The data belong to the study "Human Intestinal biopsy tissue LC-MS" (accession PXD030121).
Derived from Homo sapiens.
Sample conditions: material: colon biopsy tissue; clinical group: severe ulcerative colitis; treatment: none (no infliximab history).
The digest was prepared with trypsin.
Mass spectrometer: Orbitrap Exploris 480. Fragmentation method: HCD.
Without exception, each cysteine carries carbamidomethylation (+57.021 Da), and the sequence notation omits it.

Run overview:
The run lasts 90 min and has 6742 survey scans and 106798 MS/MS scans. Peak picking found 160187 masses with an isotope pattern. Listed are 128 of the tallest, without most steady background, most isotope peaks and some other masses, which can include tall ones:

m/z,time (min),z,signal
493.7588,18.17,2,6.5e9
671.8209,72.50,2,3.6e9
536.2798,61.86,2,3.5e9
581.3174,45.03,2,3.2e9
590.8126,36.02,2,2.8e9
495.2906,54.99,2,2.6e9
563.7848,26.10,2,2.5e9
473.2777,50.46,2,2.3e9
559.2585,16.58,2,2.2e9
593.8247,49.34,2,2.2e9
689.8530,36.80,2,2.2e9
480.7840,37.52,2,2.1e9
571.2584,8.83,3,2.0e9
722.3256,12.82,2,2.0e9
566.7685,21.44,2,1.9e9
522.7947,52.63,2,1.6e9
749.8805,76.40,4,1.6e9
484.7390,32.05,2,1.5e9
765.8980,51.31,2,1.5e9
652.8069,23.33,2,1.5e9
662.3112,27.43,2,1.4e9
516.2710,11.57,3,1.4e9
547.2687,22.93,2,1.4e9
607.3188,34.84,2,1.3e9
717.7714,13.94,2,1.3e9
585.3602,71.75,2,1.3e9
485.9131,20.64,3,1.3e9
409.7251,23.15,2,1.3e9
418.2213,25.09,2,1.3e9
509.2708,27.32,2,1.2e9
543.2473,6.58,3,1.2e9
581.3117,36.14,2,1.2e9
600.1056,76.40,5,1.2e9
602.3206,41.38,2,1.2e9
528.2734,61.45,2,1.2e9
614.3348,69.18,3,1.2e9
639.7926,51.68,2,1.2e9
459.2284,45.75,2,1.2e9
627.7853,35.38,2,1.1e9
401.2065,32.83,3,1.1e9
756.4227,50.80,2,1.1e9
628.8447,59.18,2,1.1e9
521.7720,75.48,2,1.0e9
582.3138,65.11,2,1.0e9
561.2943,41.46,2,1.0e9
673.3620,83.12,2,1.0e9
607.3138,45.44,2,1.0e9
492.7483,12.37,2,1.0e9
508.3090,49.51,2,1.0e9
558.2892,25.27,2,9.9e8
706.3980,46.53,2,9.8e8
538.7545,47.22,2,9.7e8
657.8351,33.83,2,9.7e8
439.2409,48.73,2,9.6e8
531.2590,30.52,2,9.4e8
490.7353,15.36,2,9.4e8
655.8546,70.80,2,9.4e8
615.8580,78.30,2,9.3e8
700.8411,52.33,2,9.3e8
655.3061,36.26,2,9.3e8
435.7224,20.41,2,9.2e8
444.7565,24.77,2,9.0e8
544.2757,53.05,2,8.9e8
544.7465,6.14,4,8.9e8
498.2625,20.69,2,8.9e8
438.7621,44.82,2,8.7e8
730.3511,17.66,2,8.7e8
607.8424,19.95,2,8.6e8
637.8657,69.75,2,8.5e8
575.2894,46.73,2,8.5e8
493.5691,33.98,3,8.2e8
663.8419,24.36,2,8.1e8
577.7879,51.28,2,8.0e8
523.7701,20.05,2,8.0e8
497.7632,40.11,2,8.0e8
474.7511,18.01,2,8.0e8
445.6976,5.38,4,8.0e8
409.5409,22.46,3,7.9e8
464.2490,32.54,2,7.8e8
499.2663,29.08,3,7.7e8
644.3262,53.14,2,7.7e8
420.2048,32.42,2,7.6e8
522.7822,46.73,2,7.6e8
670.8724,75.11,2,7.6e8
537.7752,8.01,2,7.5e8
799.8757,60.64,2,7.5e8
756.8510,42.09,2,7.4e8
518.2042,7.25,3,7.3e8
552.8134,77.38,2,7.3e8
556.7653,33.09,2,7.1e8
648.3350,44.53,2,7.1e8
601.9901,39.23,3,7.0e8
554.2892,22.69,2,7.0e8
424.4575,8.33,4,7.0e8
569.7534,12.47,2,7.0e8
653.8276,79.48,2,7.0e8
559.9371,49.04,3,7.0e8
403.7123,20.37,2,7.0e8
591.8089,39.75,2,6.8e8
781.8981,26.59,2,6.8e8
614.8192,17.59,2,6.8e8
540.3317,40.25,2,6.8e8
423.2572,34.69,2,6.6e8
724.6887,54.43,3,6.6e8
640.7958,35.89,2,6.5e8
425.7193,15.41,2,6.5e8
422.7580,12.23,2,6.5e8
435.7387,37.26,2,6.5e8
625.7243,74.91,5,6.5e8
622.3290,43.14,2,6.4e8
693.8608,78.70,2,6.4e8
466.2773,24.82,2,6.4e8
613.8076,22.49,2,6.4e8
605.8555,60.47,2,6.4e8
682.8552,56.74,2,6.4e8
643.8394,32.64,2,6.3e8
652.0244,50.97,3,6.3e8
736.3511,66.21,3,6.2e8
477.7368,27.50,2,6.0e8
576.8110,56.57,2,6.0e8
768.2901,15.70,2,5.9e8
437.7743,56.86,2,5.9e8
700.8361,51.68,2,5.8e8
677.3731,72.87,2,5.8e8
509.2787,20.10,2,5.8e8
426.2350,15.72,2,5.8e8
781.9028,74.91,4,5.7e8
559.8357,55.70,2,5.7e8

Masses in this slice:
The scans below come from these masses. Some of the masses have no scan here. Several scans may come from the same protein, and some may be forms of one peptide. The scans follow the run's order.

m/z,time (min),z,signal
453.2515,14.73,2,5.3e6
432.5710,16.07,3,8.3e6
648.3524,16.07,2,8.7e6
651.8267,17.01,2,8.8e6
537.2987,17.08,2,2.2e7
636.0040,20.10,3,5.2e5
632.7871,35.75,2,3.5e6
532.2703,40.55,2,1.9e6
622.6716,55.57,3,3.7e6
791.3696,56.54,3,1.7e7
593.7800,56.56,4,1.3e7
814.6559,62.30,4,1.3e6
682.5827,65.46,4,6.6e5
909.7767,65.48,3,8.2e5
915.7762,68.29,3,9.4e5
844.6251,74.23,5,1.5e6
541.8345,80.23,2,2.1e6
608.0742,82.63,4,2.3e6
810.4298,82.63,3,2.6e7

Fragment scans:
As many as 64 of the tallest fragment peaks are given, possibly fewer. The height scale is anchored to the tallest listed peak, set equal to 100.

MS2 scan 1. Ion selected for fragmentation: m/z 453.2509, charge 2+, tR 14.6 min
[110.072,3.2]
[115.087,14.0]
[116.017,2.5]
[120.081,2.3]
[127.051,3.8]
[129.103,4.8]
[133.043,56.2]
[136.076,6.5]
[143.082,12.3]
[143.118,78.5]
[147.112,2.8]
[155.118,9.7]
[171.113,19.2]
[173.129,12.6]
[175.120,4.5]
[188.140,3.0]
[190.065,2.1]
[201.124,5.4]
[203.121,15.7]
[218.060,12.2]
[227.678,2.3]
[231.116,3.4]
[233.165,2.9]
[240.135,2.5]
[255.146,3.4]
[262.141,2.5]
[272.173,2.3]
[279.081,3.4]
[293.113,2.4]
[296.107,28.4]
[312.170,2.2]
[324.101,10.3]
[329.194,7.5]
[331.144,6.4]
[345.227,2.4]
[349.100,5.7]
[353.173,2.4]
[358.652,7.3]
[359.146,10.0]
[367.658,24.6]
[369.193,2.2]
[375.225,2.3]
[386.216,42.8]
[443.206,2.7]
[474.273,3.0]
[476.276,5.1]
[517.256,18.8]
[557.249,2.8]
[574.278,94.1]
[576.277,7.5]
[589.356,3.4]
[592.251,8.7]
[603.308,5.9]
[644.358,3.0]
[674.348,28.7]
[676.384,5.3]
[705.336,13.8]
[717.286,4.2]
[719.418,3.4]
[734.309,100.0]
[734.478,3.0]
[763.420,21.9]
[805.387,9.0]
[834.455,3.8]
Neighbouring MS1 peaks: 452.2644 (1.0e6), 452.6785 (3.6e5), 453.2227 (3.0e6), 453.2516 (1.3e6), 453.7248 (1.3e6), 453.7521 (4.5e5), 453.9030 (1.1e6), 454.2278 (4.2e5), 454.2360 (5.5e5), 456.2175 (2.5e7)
Ion assignments: 115.09 is a2, 129.10 is y1-H2O, 143.08 is b2, 147.11 is y1, 262.14 is y2, 375.23 is y3, 476.28 is y4, 589.36 is y5, 644.36 is b7, 676.38 is y6, 763.42 is y7, 834.46 is y8
Candidate: AASSLTIDK, 90%
Protein: POU domain class 2-associating factor 1 (POU2AF1, Q16633)
Looks chimeric with: GLCGMGGPR [z=2] - 171.11 is b2, 175.12 is y1, 272.17 is y2, 329.19 is y3, 331.14 is b3, 386.22 is y4, 517.26 is y5, 574.28 is y6, 734.31 is y7

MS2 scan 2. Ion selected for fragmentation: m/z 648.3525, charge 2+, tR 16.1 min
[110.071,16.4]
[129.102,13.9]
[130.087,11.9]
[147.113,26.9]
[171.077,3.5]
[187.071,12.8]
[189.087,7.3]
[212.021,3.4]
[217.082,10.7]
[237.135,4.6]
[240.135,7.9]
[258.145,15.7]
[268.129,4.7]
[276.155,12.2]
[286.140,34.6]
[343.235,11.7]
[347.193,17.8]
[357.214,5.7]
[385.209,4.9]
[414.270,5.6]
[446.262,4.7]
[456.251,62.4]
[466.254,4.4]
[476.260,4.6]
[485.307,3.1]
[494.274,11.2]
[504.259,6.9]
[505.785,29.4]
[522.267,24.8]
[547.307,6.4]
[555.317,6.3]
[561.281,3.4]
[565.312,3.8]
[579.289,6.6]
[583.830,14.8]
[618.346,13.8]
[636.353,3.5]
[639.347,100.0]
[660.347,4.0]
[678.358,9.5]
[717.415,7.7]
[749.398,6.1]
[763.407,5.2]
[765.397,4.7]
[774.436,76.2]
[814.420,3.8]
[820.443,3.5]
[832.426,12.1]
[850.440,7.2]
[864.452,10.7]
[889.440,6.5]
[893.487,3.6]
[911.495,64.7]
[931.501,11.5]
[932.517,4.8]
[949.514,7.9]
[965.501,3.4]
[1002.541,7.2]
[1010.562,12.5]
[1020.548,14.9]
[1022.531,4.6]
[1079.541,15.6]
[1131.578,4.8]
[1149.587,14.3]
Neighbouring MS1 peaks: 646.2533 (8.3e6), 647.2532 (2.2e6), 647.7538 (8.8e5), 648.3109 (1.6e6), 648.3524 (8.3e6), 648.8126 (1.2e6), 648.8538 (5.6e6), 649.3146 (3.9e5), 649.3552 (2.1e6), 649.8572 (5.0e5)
Ion assignments: 110.07 is Imm-H, 129.10 is y1-H2O, 130.09 is y1-NH3, 147.11 is y1, 187.07 is b2, 237.14 is int. VH, 258.15 is a3, 268.13 is b3-H2O, 276.16 is y2, 286.14 is b3, 347.19 is y3, 357.21 is a4, 385.21 is b4, 446.26 is y4, 456.25 is y9++, 466.25 is b10-H2O++, 494.27 is a5, 504.26 is b5-H2O, 505.79 is y10++, 522.27 is b5, 547.31 is y5, 555.32 is y11++, 561.28 is b6-H2O, 579.29 is b6, 583.83 is y12++, 618.35 is y6, 639.35 is parent-H2O++, 660.35 is b7-H2O, 678.36 is b7, 717.42 is y7, 749.40 is b8, 774.44 is y8, 832.43 is b9-H2O, 850.44 is b9, 893.49 is y9-H2O, 911.50 is y9, 931.50 is b10-H2O, 949.51 is b10, 1002.54 is b11-H2O, 1010.56 is y10, 1020.55 is b11, 1131.58 is b12-H2O, 1149.59 is b12
Candidate: EGVVHGVATVAEK, 99%
Protein: Alpha-synuclein (SNCA, P37840)

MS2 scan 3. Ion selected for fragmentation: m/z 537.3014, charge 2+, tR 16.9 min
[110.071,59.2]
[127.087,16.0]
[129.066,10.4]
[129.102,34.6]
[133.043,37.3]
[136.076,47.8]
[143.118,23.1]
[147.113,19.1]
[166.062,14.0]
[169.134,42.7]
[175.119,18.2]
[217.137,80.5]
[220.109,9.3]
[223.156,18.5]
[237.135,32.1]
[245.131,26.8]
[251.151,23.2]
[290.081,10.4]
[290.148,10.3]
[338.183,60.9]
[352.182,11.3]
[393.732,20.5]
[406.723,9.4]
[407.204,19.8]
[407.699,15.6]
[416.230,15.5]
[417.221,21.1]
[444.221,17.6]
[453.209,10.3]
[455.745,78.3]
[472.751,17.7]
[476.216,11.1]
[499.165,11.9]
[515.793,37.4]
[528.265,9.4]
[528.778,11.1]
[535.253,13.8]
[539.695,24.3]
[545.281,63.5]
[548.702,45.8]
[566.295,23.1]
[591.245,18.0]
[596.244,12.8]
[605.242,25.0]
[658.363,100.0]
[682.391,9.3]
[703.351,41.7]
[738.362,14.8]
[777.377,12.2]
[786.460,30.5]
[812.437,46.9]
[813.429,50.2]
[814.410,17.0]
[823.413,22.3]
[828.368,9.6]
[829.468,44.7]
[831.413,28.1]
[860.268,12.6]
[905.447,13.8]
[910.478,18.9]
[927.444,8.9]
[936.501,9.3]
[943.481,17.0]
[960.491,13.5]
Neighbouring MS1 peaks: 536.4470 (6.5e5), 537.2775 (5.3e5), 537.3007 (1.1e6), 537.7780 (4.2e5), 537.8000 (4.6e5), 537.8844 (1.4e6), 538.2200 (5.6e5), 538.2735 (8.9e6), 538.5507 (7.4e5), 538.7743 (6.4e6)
Ion assignments: 175.12 is y1, 217.14 is a2, 245.13 is b2, 406.72 is y6-NH3++, 416.23 is b3, 417.22 is y3, 528.78 is parent-NH3++, 545.28 is y4, 658.36 is y5, 812.44 is y6-NH3, 829.47 is y6, 943.48 is y7-NH3, 960.49 is y7
Candidate: LMK(carb)LQNQR, 90%
Protein: Ferritin heavy chain (FTH1, P02794)

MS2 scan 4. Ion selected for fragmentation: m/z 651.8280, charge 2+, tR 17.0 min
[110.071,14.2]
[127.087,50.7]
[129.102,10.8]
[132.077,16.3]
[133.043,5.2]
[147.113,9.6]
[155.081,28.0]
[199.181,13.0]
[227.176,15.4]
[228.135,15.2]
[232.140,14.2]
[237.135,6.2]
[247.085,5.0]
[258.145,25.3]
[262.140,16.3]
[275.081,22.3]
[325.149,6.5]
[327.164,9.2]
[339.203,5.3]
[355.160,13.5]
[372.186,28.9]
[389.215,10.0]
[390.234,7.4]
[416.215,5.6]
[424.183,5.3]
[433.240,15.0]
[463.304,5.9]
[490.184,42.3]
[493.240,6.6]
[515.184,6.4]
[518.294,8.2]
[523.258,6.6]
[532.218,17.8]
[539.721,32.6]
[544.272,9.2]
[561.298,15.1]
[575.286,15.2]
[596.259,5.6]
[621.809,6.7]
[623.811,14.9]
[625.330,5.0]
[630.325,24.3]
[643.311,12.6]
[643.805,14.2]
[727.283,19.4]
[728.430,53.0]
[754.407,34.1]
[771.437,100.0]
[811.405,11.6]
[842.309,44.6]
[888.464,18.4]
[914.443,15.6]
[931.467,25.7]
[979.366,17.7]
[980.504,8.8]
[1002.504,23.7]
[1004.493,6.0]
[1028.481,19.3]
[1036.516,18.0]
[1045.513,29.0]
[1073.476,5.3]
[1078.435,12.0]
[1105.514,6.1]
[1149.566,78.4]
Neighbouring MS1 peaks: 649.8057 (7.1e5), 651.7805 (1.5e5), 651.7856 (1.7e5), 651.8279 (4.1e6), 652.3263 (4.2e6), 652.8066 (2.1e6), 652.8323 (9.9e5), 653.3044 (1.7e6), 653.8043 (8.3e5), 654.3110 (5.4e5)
Ion assignments: 129.10 is y1-H2O, 133.04 is Imm-C(cam), 147.11 is y1, 258.15 is b3, 262.14 is y2, 339.20 is int. PIQ, 355.16 is b4-NH3, 372.19 is b4, 416.22 is y3-NH3, 433.24 is y3, 523.26 is y8++, 532.22 is b5, 544.27 is y4-NH3, 561.30 is y4, 625.33 is int. PIQK(carb)D, 643.31 is parent-NH3++, 754.41 is y6-NH3, 771.44 is y6, 914.44 is y7-NH3, 931.47 is y7, 1028.48 is y8-NH3, 1045.51 is y8
Candidate: SGINCPIQK(carb)DK, 90%
Protein: NPC intracellular cholesterol transporter 2 (NPC2, P61916)

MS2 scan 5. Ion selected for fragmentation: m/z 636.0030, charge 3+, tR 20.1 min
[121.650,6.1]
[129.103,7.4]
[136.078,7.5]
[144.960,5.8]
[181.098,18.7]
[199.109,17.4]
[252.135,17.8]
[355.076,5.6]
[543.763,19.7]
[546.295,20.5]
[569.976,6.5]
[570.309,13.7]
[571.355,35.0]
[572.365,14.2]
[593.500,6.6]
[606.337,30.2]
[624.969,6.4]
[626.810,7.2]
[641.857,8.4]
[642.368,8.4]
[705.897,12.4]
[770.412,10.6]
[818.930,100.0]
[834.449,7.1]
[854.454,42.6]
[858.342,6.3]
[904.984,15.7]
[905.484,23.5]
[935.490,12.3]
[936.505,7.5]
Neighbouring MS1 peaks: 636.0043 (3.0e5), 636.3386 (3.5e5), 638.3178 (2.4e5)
Ion assignments: 136.08 is Imm-Y, 181.10 is b2-H2O, 199.11 is b2, 252.14 is b3-H2O, 546.30 is y15+++, 569.98 is y16+++, 606.34 is y11++, 641.86 is y12++, 705.90 is y13++, 770.41 is y14++, 818.93 is y15++, 854.45 is y16++, 904.98 is y17++, 905.48 is y17++ isotope
Candidate: PTAPEQAPAPARPYQGVR, 90%
Protein: POU domain class 2-associating factor 1 (POU2AF1, Q16633)

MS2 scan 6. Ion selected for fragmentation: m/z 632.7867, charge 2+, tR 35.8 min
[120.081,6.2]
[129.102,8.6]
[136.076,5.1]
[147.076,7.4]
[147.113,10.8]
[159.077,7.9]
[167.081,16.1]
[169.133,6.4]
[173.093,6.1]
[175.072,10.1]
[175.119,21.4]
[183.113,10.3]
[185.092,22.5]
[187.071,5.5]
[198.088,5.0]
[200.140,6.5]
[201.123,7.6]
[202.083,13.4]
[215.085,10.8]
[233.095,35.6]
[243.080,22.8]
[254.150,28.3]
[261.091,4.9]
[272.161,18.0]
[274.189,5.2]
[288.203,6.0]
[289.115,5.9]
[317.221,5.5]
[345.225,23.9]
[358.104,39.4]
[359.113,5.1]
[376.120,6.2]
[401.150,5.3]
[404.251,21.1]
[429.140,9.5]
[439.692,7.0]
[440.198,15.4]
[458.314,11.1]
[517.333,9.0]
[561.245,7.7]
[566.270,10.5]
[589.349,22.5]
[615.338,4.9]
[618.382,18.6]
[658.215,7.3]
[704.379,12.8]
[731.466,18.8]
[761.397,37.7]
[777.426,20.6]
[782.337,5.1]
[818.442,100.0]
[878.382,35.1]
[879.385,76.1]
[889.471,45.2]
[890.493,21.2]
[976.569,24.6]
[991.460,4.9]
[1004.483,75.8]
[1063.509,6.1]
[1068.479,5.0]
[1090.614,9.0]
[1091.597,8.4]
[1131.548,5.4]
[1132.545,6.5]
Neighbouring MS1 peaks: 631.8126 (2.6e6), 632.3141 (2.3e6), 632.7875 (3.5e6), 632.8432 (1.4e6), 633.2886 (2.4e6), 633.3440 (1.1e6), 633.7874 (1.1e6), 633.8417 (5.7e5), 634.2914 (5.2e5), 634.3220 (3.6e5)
Ion assignments: 175.12 is y1, 233.10 is a2, 243.08 is b2-H2O, 261.09 is b2, 274.19 is y2, 345.23 is y3, 358.10 is b3-H2O, 376.12 is b3, 429.14 is b4-H2O, 458.31 is y4, 589.35 is y5, 658.22 is b7-H2O, 704.38 is y6, 761.40 is y7, 889.47 is y9, 1004.48 is y10
Candidate: EMDAGGDMIAVR, 99%
Protein: Gasdermin-B (GSDMB, Q8TAX9)

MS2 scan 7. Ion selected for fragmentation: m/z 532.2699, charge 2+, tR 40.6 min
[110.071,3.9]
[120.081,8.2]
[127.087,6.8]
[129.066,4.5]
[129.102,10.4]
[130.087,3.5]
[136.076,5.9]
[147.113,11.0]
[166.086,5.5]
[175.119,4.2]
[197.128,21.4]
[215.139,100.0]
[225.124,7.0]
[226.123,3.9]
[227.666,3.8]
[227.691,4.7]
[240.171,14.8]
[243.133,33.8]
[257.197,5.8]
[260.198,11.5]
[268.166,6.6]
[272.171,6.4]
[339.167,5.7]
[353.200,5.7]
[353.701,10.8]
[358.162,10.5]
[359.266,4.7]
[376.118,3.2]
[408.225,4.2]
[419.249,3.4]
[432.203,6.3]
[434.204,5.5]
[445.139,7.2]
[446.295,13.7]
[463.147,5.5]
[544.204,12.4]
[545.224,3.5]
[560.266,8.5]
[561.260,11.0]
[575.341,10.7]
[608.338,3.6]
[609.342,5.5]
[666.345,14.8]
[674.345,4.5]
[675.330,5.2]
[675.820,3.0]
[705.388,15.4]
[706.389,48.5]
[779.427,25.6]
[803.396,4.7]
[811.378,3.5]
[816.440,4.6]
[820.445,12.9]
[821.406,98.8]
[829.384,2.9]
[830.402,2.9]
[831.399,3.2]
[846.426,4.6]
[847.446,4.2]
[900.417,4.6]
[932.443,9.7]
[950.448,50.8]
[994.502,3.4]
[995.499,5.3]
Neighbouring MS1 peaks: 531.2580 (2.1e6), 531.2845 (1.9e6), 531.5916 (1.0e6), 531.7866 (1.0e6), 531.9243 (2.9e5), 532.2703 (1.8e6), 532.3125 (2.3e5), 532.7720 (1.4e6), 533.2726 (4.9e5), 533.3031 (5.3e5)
Ion assignments: 129.10 is y1-H2O, 130.09 is y1-NH3, 147.11 is y1, 215.14 is a2, 225.12 is b2-H2O, 243.13 is b2, 260.20 is y2, 358.16 is b3, 359.27 is y3, 376.12 is int. EDM, 446.30 is y4, 463.15 is int. DMES, 575.34 is y5, 706.39 is y6, 803.40 is y7-H2O, 821.41 is y7, 932.44 is y8-H2O, 950.45 is y8
Candidate: LEDMESVLK, 99%
Protein: Gasdermin-B (GSDMB, Q8TAX9)

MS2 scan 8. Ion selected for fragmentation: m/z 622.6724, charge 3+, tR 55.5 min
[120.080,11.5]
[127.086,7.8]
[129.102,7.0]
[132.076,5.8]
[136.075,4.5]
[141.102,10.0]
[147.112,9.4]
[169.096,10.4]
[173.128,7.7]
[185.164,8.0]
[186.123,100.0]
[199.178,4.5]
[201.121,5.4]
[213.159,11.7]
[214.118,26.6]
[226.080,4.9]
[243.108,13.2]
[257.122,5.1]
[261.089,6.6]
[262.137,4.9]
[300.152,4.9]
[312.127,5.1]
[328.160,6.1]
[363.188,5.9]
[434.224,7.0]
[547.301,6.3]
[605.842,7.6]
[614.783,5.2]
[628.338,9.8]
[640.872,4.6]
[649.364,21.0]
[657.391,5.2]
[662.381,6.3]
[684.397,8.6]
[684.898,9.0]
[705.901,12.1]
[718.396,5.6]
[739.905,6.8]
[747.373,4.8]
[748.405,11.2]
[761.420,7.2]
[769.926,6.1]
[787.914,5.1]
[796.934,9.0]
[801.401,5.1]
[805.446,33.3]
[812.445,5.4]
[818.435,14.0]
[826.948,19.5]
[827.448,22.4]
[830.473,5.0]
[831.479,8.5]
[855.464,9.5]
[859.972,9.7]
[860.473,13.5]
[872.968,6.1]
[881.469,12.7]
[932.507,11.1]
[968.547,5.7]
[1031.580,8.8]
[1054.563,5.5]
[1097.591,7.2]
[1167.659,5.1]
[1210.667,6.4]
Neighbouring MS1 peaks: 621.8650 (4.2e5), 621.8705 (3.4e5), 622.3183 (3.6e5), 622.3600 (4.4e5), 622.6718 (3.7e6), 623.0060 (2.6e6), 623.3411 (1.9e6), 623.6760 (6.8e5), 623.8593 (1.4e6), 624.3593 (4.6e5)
Ion assignments: 129.10 is y1-H2O, 147.11 is y1, 173.13 is int. SL-CO, 186.12 is a2, 201.12 is int. SL, 214.12 is b2, 243.11 is int. NQ, 262.14 is y2, 328.16 is b3, 363.19 is y3, 434.22 is y4, 547.30 is y5, 605.84 is y10++, 662.38 is y11++, 705.90 is y12++, 761.42 is y13-NH3++, 769.93 is y13++, 818.44 is y14-NH3++, 826.95 is y14++, 827.45 is y14++ isotope, 855.46 is y7, 968.55 is y8, 1097.59 is y9, 1210.67 is y10
Candidate: NVNQSLLELHK(carb)LATDK, 90%
Protein: Ferritin heavy chain (FTH1, P02794)

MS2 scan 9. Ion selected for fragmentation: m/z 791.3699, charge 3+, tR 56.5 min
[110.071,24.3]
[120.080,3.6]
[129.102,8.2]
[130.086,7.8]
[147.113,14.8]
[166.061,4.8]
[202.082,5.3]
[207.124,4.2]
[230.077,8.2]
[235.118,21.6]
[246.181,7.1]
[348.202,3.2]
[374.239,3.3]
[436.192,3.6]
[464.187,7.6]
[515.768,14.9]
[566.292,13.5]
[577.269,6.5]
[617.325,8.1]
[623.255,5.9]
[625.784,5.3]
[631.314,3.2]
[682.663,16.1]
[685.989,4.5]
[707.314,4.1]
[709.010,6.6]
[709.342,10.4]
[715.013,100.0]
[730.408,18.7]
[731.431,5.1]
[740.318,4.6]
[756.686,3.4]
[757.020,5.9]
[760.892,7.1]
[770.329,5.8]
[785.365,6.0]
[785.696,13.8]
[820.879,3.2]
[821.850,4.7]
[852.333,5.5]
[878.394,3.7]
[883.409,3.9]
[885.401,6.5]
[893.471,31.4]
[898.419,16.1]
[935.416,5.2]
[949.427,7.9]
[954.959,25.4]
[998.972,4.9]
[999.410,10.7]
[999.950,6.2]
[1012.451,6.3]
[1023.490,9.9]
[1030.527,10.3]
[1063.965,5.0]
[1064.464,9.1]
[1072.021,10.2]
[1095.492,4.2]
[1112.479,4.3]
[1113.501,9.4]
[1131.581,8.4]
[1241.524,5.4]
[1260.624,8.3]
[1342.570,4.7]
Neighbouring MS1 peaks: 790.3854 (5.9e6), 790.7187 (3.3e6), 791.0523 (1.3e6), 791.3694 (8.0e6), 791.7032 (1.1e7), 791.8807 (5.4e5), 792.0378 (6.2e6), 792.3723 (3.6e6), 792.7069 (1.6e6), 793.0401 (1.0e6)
Ion assignments: 110.07 is Imm-H, 120.08 is Imm-F, 129.10 is y1-H2O, 130.09 is y1-NH3, 147.11 is y1, 202.08 is a2, 207.12 is int. PH-CO, 230.08 is b2, 235.12 is int. PH, 246.18 is y2, 348.20 is int. PHL, 374.24 is y3, 436.19 is a4, 464.19 is b4, 515.77 is y8++, 566.29 is y9++, 577.27 is b5, 617.33 is y5, 682.66 is y16+++, 715.01 is y17+++, 730.41 is y6, 740.32 is b12++, 760.89 is y12++, 770.33 is int. PHLCDF, 785.37 is parent-H2O+++, 785.70 is parent-NH3+++, 821.85 is b13++, 852.33 is b7, 878.39 is b14++, 893.47 is y7, 898.42 is y14++, 935.42 is b15++, 954.96 is y15++, 1023.49 is y16++, 1030.53 is y8, 1063.97 is b17++, 1064.46 is b17++ isotope, 1072.02 is y17++, 1112.48 is b9, 1113.50 is b18++, 1131.58 is y9, 1241.52 is b10, 1260.62 is y10, 1342.57 is b11
Candidate: NDPHLCDFIETHYLNEQVK, 99%
Protein: Ferritin heavy chain (FTH1, P02794)

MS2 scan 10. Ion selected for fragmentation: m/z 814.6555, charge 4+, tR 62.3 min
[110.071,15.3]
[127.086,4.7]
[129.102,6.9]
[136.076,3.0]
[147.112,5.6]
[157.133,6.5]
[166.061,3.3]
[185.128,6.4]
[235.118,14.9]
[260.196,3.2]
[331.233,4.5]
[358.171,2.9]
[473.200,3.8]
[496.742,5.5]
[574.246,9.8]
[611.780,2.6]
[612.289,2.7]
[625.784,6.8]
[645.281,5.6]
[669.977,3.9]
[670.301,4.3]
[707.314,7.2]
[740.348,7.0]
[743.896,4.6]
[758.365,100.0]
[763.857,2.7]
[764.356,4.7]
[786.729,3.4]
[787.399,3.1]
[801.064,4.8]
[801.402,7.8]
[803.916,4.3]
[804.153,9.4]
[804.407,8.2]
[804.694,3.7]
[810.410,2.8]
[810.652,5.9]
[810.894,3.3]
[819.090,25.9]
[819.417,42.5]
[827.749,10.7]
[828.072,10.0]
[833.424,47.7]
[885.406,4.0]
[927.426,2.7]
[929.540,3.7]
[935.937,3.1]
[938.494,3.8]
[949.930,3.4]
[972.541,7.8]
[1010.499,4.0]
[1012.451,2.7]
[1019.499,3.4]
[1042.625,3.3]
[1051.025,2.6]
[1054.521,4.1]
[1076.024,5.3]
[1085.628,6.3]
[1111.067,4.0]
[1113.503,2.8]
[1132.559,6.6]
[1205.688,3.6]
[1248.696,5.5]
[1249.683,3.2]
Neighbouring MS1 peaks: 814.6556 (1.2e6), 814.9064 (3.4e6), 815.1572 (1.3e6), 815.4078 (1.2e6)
Ion assignments: 110.07 is Imm-H, 129.10 is y1-H2O, 136.08 is Imm-Y, 147.11 is y1, 157.13 is a2, 185.13 is b2, 235.12 is int. PH, 260.20 is y2, 331.23 is y3, 358.17 is int. DKN, 473.20 is int. DKND, 496.74 is b9++, 669.98 is b17+++, 740.35 is b7-H2O, 743.90 is y12++, 758.37 is b7, 764.36 is b13++, 801.06 is y19+++, 801.40 is y19+++ isotope, 810.41 is parent-NH3++++, 833.42 is y20+++, 885.41 is b15++, 927.43 is b16-NH3++, 935.94 is b16++, 938.49 is y15++, 972.54 is y8, 1076.02 is y17++, 1085.63 is y9, 1132.56 is y18++, 1248.70 is y10
Candidate: LATDKNDPHLCDFIETHYLNEQVK(carb)AIK, 70%
Protein: Ferritin heavy chain (FTH1, P02794), if the peptide is right

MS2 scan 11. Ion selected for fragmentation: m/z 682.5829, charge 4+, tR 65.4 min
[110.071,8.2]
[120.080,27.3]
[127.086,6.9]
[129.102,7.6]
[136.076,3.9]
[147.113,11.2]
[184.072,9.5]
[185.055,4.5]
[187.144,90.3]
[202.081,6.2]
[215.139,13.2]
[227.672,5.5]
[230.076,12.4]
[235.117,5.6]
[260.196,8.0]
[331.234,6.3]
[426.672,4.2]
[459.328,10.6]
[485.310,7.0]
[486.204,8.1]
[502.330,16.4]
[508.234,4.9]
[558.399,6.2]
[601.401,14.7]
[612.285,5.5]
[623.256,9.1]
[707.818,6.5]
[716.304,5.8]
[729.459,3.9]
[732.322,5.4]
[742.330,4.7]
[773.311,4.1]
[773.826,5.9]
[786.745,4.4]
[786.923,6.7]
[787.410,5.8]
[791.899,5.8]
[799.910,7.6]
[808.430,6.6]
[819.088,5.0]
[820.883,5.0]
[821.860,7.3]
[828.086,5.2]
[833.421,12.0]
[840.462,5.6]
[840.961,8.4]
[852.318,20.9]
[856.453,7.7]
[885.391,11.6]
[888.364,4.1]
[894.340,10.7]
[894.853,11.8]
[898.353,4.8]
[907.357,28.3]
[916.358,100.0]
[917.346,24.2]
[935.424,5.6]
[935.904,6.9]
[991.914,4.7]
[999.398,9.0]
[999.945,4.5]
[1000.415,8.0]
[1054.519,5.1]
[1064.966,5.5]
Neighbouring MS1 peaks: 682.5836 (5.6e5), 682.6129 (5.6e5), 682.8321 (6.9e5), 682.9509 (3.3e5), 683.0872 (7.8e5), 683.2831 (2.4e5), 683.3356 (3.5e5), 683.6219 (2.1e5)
Relative to scan 9, the neutral mass is about 355.21 Da heavier. Recurring here: scan 9's b2, b7, b13++, b15++ and y1. Shifted by that mass, divided by the ion's charge: scan 9's y2 to 601.40 (y5 here), y3 to 729.46 (y6 here), y17+++ to 833.42 (y20+++ here).
Ion assignments: 110.07 is Imm-H, 120.08 is Imm-F, 129.10 is y1-H2O, 136.08 is Imm-Y, 147.11 is y1, 202.08 is a2, 230.08 is b2, 260.20 is y2, 331.23 is y3, 426.67 is b7++, 485.31 is y4-NH3, 502.33 is y4, 508.23 is int. PHLC, 601.40 is y5, 623.26 is int. PHLCD, 729.46 is y6, 799.91 is y13-NH3++, 808.43 is y13++, 821.86 is b13++, 833.42 is y20+++, 852.32 is b7, 856.45 is y14-NH3++, 935.42 is b15++, 999.40 is b8, 999.95 is b16++
Candidate: NDPHLCDFIETHYLNEQVK(carb)AIK, 90%
Protein: Ferritin heavy chain (FTH1, P02794)

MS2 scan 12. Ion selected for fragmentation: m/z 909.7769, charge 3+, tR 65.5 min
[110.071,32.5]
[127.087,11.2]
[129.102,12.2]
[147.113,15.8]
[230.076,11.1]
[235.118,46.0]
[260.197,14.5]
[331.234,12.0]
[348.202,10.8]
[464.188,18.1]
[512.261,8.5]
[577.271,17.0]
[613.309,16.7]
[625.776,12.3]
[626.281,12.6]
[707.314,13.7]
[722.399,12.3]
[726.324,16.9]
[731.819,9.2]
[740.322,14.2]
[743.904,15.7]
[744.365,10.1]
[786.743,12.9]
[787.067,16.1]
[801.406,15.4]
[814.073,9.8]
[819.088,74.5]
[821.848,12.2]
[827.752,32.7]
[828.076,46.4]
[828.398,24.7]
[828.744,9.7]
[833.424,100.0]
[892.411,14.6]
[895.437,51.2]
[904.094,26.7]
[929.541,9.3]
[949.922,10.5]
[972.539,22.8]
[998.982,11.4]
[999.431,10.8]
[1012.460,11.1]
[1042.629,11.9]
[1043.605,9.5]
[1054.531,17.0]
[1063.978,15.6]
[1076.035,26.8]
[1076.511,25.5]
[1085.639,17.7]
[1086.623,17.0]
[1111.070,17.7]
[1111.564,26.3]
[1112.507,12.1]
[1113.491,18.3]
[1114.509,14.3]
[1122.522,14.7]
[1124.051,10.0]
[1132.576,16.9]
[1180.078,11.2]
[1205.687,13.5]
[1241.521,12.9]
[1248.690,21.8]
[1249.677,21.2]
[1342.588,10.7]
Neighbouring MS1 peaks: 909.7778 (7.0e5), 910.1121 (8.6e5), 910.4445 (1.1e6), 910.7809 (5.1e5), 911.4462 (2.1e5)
The same neutral mass as scan 11, at another charge and at about the same time. Recurring here: scan 11's b2, b13++, y1, y2, y3 and y20+++.
Ion assignments: 110.07 is Imm-H, 129.10 is y1-H2O, 147.11 is y1, 230.08 is b2, 260.20 is y2, 331.23 is y3, 348.20 is int. PHL, 464.19 is b4, 577.27 is b5, 731.82 is b12-NH3++, 740.32 is b12++, 743.90 is y12++, 821.85 is b13++, 833.42 is y20+++, 904.09 is parent-NH3+++, 972.54 is y8, 1063.98 is b17++, 1076.04 is y17++, 1085.64 is y9, 1113.49 is b18++, 1124.05 is y18-NH3++, 1132.58 is y18++, 1241.52 is b10, 1248.69 is y10, 1342.59 is b11
Candidate: NDPHLCDFIETHYLNEQVK(carb)AIK, 80%
Protein: Ferritin heavy chain (FTH1, P02794), if the peptide is right

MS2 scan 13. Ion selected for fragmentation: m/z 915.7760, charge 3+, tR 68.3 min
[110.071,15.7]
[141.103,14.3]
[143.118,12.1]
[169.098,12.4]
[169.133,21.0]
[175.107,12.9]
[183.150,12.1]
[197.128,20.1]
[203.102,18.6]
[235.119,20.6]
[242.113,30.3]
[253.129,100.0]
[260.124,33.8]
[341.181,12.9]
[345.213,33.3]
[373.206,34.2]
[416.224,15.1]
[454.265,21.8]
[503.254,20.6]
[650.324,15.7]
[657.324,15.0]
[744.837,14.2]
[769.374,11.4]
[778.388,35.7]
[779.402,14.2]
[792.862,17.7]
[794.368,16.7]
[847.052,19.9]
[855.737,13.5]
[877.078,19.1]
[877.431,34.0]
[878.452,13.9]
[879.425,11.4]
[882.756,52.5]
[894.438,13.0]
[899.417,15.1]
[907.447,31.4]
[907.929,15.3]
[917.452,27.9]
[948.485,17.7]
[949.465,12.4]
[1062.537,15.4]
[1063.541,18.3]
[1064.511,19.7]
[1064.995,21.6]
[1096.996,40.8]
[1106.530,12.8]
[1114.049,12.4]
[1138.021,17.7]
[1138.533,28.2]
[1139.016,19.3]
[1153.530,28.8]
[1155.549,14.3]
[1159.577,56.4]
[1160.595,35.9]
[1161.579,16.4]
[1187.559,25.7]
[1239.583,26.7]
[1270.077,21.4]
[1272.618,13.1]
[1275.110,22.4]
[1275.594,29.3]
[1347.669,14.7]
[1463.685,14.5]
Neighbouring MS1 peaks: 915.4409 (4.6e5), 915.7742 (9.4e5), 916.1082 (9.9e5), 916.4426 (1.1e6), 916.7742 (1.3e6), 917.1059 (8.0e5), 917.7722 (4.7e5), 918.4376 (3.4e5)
Ion assignments: none made
Candidate: no peptide assigned

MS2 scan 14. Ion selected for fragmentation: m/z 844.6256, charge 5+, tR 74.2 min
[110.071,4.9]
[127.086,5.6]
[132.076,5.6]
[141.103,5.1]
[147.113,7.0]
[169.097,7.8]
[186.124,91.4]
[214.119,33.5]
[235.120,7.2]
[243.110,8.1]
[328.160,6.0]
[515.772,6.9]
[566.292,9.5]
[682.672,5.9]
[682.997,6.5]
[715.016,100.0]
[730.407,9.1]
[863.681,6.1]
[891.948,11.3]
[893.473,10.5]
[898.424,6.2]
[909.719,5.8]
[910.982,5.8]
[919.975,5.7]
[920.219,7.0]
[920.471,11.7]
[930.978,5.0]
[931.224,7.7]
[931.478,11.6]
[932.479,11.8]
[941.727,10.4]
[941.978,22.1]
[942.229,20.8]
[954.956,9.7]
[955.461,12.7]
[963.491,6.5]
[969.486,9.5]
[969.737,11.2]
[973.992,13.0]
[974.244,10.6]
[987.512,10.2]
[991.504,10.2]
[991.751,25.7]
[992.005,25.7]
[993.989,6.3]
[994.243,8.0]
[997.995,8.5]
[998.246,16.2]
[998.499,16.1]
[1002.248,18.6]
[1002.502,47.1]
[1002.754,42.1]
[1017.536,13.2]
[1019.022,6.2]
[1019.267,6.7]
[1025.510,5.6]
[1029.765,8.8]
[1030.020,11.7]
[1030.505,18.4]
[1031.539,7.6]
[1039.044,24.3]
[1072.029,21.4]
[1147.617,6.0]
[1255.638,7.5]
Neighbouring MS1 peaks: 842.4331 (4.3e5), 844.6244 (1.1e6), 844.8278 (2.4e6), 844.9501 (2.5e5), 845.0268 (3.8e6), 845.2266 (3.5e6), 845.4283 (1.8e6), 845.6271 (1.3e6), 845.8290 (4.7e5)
Ion assignments: 110.07 is Imm-H, 147.11 is y1, 186.12 is a2, 214.12 is b2, 235.12 is int. PH, 243.11 is int. NQ, 328.16 is b3, 515.77 is y8++, 566.29 is y9++, 682.67 is y16+++, 715.02 is y17+++, 730.41 is y6, 893.47 is y7, 898.42 is y14++, 954.96 is y15++, 955.46 is y15++ isotope, 1030.02 is b18-H2O++, 1030.51 is b18-NH3++, 1039.04 is b18++, 1072.03 is y17++
Candidate: NVNQSLLELHK(carb)LATDKNDPHLCDFIETHYLNEQVK, 20% / NVNQSLLELHKLATDK(carb)NDPHLCDFIETHYLNEQVK, 15%
The fragments leave the site open.
Protein: Ferritin heavy chain (FTH1, P02794), if the peptide is right

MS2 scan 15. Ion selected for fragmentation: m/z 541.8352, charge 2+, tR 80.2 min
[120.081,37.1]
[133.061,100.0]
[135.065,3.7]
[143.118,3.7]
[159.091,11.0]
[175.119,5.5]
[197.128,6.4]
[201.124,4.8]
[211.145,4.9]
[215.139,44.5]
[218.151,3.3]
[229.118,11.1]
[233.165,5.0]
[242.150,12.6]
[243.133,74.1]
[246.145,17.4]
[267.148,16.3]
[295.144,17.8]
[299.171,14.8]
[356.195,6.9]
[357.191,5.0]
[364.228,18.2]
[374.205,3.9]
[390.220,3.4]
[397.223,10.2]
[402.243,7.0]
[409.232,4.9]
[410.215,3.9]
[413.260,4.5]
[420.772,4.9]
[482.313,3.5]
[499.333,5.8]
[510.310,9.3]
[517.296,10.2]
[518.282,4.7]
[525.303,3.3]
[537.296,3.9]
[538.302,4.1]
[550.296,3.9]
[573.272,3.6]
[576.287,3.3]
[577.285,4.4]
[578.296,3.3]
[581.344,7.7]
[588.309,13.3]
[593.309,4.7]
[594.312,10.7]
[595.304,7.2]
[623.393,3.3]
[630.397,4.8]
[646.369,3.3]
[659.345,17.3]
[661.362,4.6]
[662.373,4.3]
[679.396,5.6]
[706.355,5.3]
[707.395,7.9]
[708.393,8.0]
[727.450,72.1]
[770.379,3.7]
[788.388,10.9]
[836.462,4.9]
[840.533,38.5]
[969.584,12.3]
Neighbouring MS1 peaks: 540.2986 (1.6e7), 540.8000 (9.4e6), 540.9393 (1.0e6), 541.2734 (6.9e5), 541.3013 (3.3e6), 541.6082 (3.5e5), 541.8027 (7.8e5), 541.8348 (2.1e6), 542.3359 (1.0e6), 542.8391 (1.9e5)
Ion assignments: 159.09 is Imm-W, 201.12 is y2-NH3, 215.14 is a2, 218.15 is y2, 243.13 is b2, 364.23 is y6++, 397.22 is int. PLW, 420.77 is y7++, 510.31 is int. LPLW, 581.34 is int. PLWLA, 630.40 is y5, 727.45 is y6, 840.53 is y7, 969.58 is y8
Candidate: LELPLWLAK, 99%
Protein: DNA replication complex GINS protein PSF3 (GINS3, Q9BRX5)

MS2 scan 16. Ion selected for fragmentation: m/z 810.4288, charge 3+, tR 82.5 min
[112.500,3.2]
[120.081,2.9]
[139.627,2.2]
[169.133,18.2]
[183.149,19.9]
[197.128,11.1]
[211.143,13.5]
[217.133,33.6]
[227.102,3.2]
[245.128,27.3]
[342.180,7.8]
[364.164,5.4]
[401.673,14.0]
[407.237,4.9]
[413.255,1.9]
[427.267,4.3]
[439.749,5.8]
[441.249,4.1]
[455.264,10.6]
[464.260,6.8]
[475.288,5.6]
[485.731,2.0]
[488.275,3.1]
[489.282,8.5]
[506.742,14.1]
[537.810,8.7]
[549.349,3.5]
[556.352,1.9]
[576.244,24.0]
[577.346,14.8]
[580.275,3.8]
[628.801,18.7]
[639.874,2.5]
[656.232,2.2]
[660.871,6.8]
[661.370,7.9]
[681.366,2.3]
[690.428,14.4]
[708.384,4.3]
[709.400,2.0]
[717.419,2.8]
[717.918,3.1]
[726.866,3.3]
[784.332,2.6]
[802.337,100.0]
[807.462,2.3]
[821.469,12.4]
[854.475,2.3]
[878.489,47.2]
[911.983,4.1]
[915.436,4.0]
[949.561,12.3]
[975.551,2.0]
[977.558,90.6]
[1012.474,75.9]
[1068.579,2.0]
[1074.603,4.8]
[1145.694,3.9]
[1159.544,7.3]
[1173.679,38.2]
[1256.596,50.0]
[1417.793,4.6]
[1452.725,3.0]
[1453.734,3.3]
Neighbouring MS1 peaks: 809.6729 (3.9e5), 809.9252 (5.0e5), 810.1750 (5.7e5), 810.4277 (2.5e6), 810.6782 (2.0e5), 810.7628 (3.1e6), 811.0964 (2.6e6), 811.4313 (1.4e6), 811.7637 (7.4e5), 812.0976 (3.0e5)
Ion assignments: 120.08 is Imm-F, 169.13 is int. VP-CO, 183.15 is int. PI-CO, 197.13 is int. VP, 211.14 is int. PI, 217.13 is int. PF-CO, 227.10 is int. PE, 245.13 is int. PF, 342.18 is int. PFP, 364.16 is y3, 401.67 is y7++, 407.24 is b4, 439.75 is b9++, 441.25 is int. PVPF, 455.26 is int. PFPI, 464.26 is b5, 489.28 is b10++, 506.74 is y9++, 537.81 is b11++, 549.35 is a6, 576.24 is y5, 577.35 is b6, 580.28 is y10++, 628.80 is y11++, 656.23 is int. PEPDGC, 690.43 is b7, 709.40 is b14++, 726.87 is y13++, 784.33 is y7-H2O, 802.34 is y7, 821.47 is b8, 878.49 is b9, 949.56 is a10, 977.56 is b10, 1012.47 is y9, 1074.60 is b11, 1159.54 is y10, 1173.68 is b12, 1256.60 is y11, 1417.79 is b14, 1452.73 is y13, 1453.73 is y13 isotope
Candidate: AVVHGILMGVPVPFPIPEPDGCK, 99%
Protein: NPC intracellular cholesterol transporter 2 (NPC2, P61916)

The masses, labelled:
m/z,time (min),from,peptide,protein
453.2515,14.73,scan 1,AASSLTIDK,POU2AF1
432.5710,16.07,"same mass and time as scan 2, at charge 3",EGVVHGVATVAEK,SNCA
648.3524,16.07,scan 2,EGVVHGVATVAEK,SNCA
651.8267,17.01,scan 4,SGINCPIQK(carb)DK,NPC2
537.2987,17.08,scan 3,LMK(carb)LQNQR,FTH1
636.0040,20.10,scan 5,PTAPEQAPAPARPYQGVR,POU2AF1
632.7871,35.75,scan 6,EMDAGGDMIAVR,GSDMB
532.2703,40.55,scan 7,LEDMESVLK,GSDMB
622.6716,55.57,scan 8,NVNQSLLELHK(carb)LATDK,FTH1
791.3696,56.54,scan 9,NDPHLCDFIETHYLNEQVK,FTH1
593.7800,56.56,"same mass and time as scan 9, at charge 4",NDPHLCDFIETHYLNEQVK,FTH1
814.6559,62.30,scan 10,LATDKNDPHLCDFIETHYLNEQVK(carb)AIK (uncertain),"FTH1, if the peptide is right"
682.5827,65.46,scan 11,NDPHLCDFIETHYLNEQVK(carb)AIK,FTH1
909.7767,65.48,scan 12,NDPHLCDFIETHYLNEQVK(carb)AIK (uncertain),"FTH1, if the peptide is right"
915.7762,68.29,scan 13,unlabelled,-
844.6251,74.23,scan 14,NVNQSLLELHK(carb)LATDKNDPHLCDFIETHYLNEQVK (only a guess),"FTH1, if the peptide is right"
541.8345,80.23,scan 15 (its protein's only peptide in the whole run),LELPLWLAK,GINS3 (rests on one peptide)
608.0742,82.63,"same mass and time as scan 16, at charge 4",AVVHGILMGVPVPFPIPEPDGCK,NPC2
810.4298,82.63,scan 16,AVVHGILMGVPVPFPIPEPDGCK,NPC2

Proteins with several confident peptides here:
- Scans 1 and 5: 2 peptides of POU domain class 2-associating factor 1 (POU2AF1, Q16633). These scans cover residues 6-23 and 226-234 of its 256 residues.
- Scans 3, 8, 9 and 11: 4 peptides of Ferritin heavy chain (FTH1, P02794). These scans cover residues 70-77 and 110-147 of its 183 residues. Scans 10, 12 and 14 may belong here too.
- Scans 4 and 16: 2 peptides of NPC intracellular cholesterol transporter 2 (NPC2, P61916). These scans cover residues 72-105 of its 151 residues.
- Scans 6 and 7: 2 peptides of Gasdermin-B (GSDMB, Q8TAX9). These scans cover residues 15-26 and 258-266 of its 416 residues.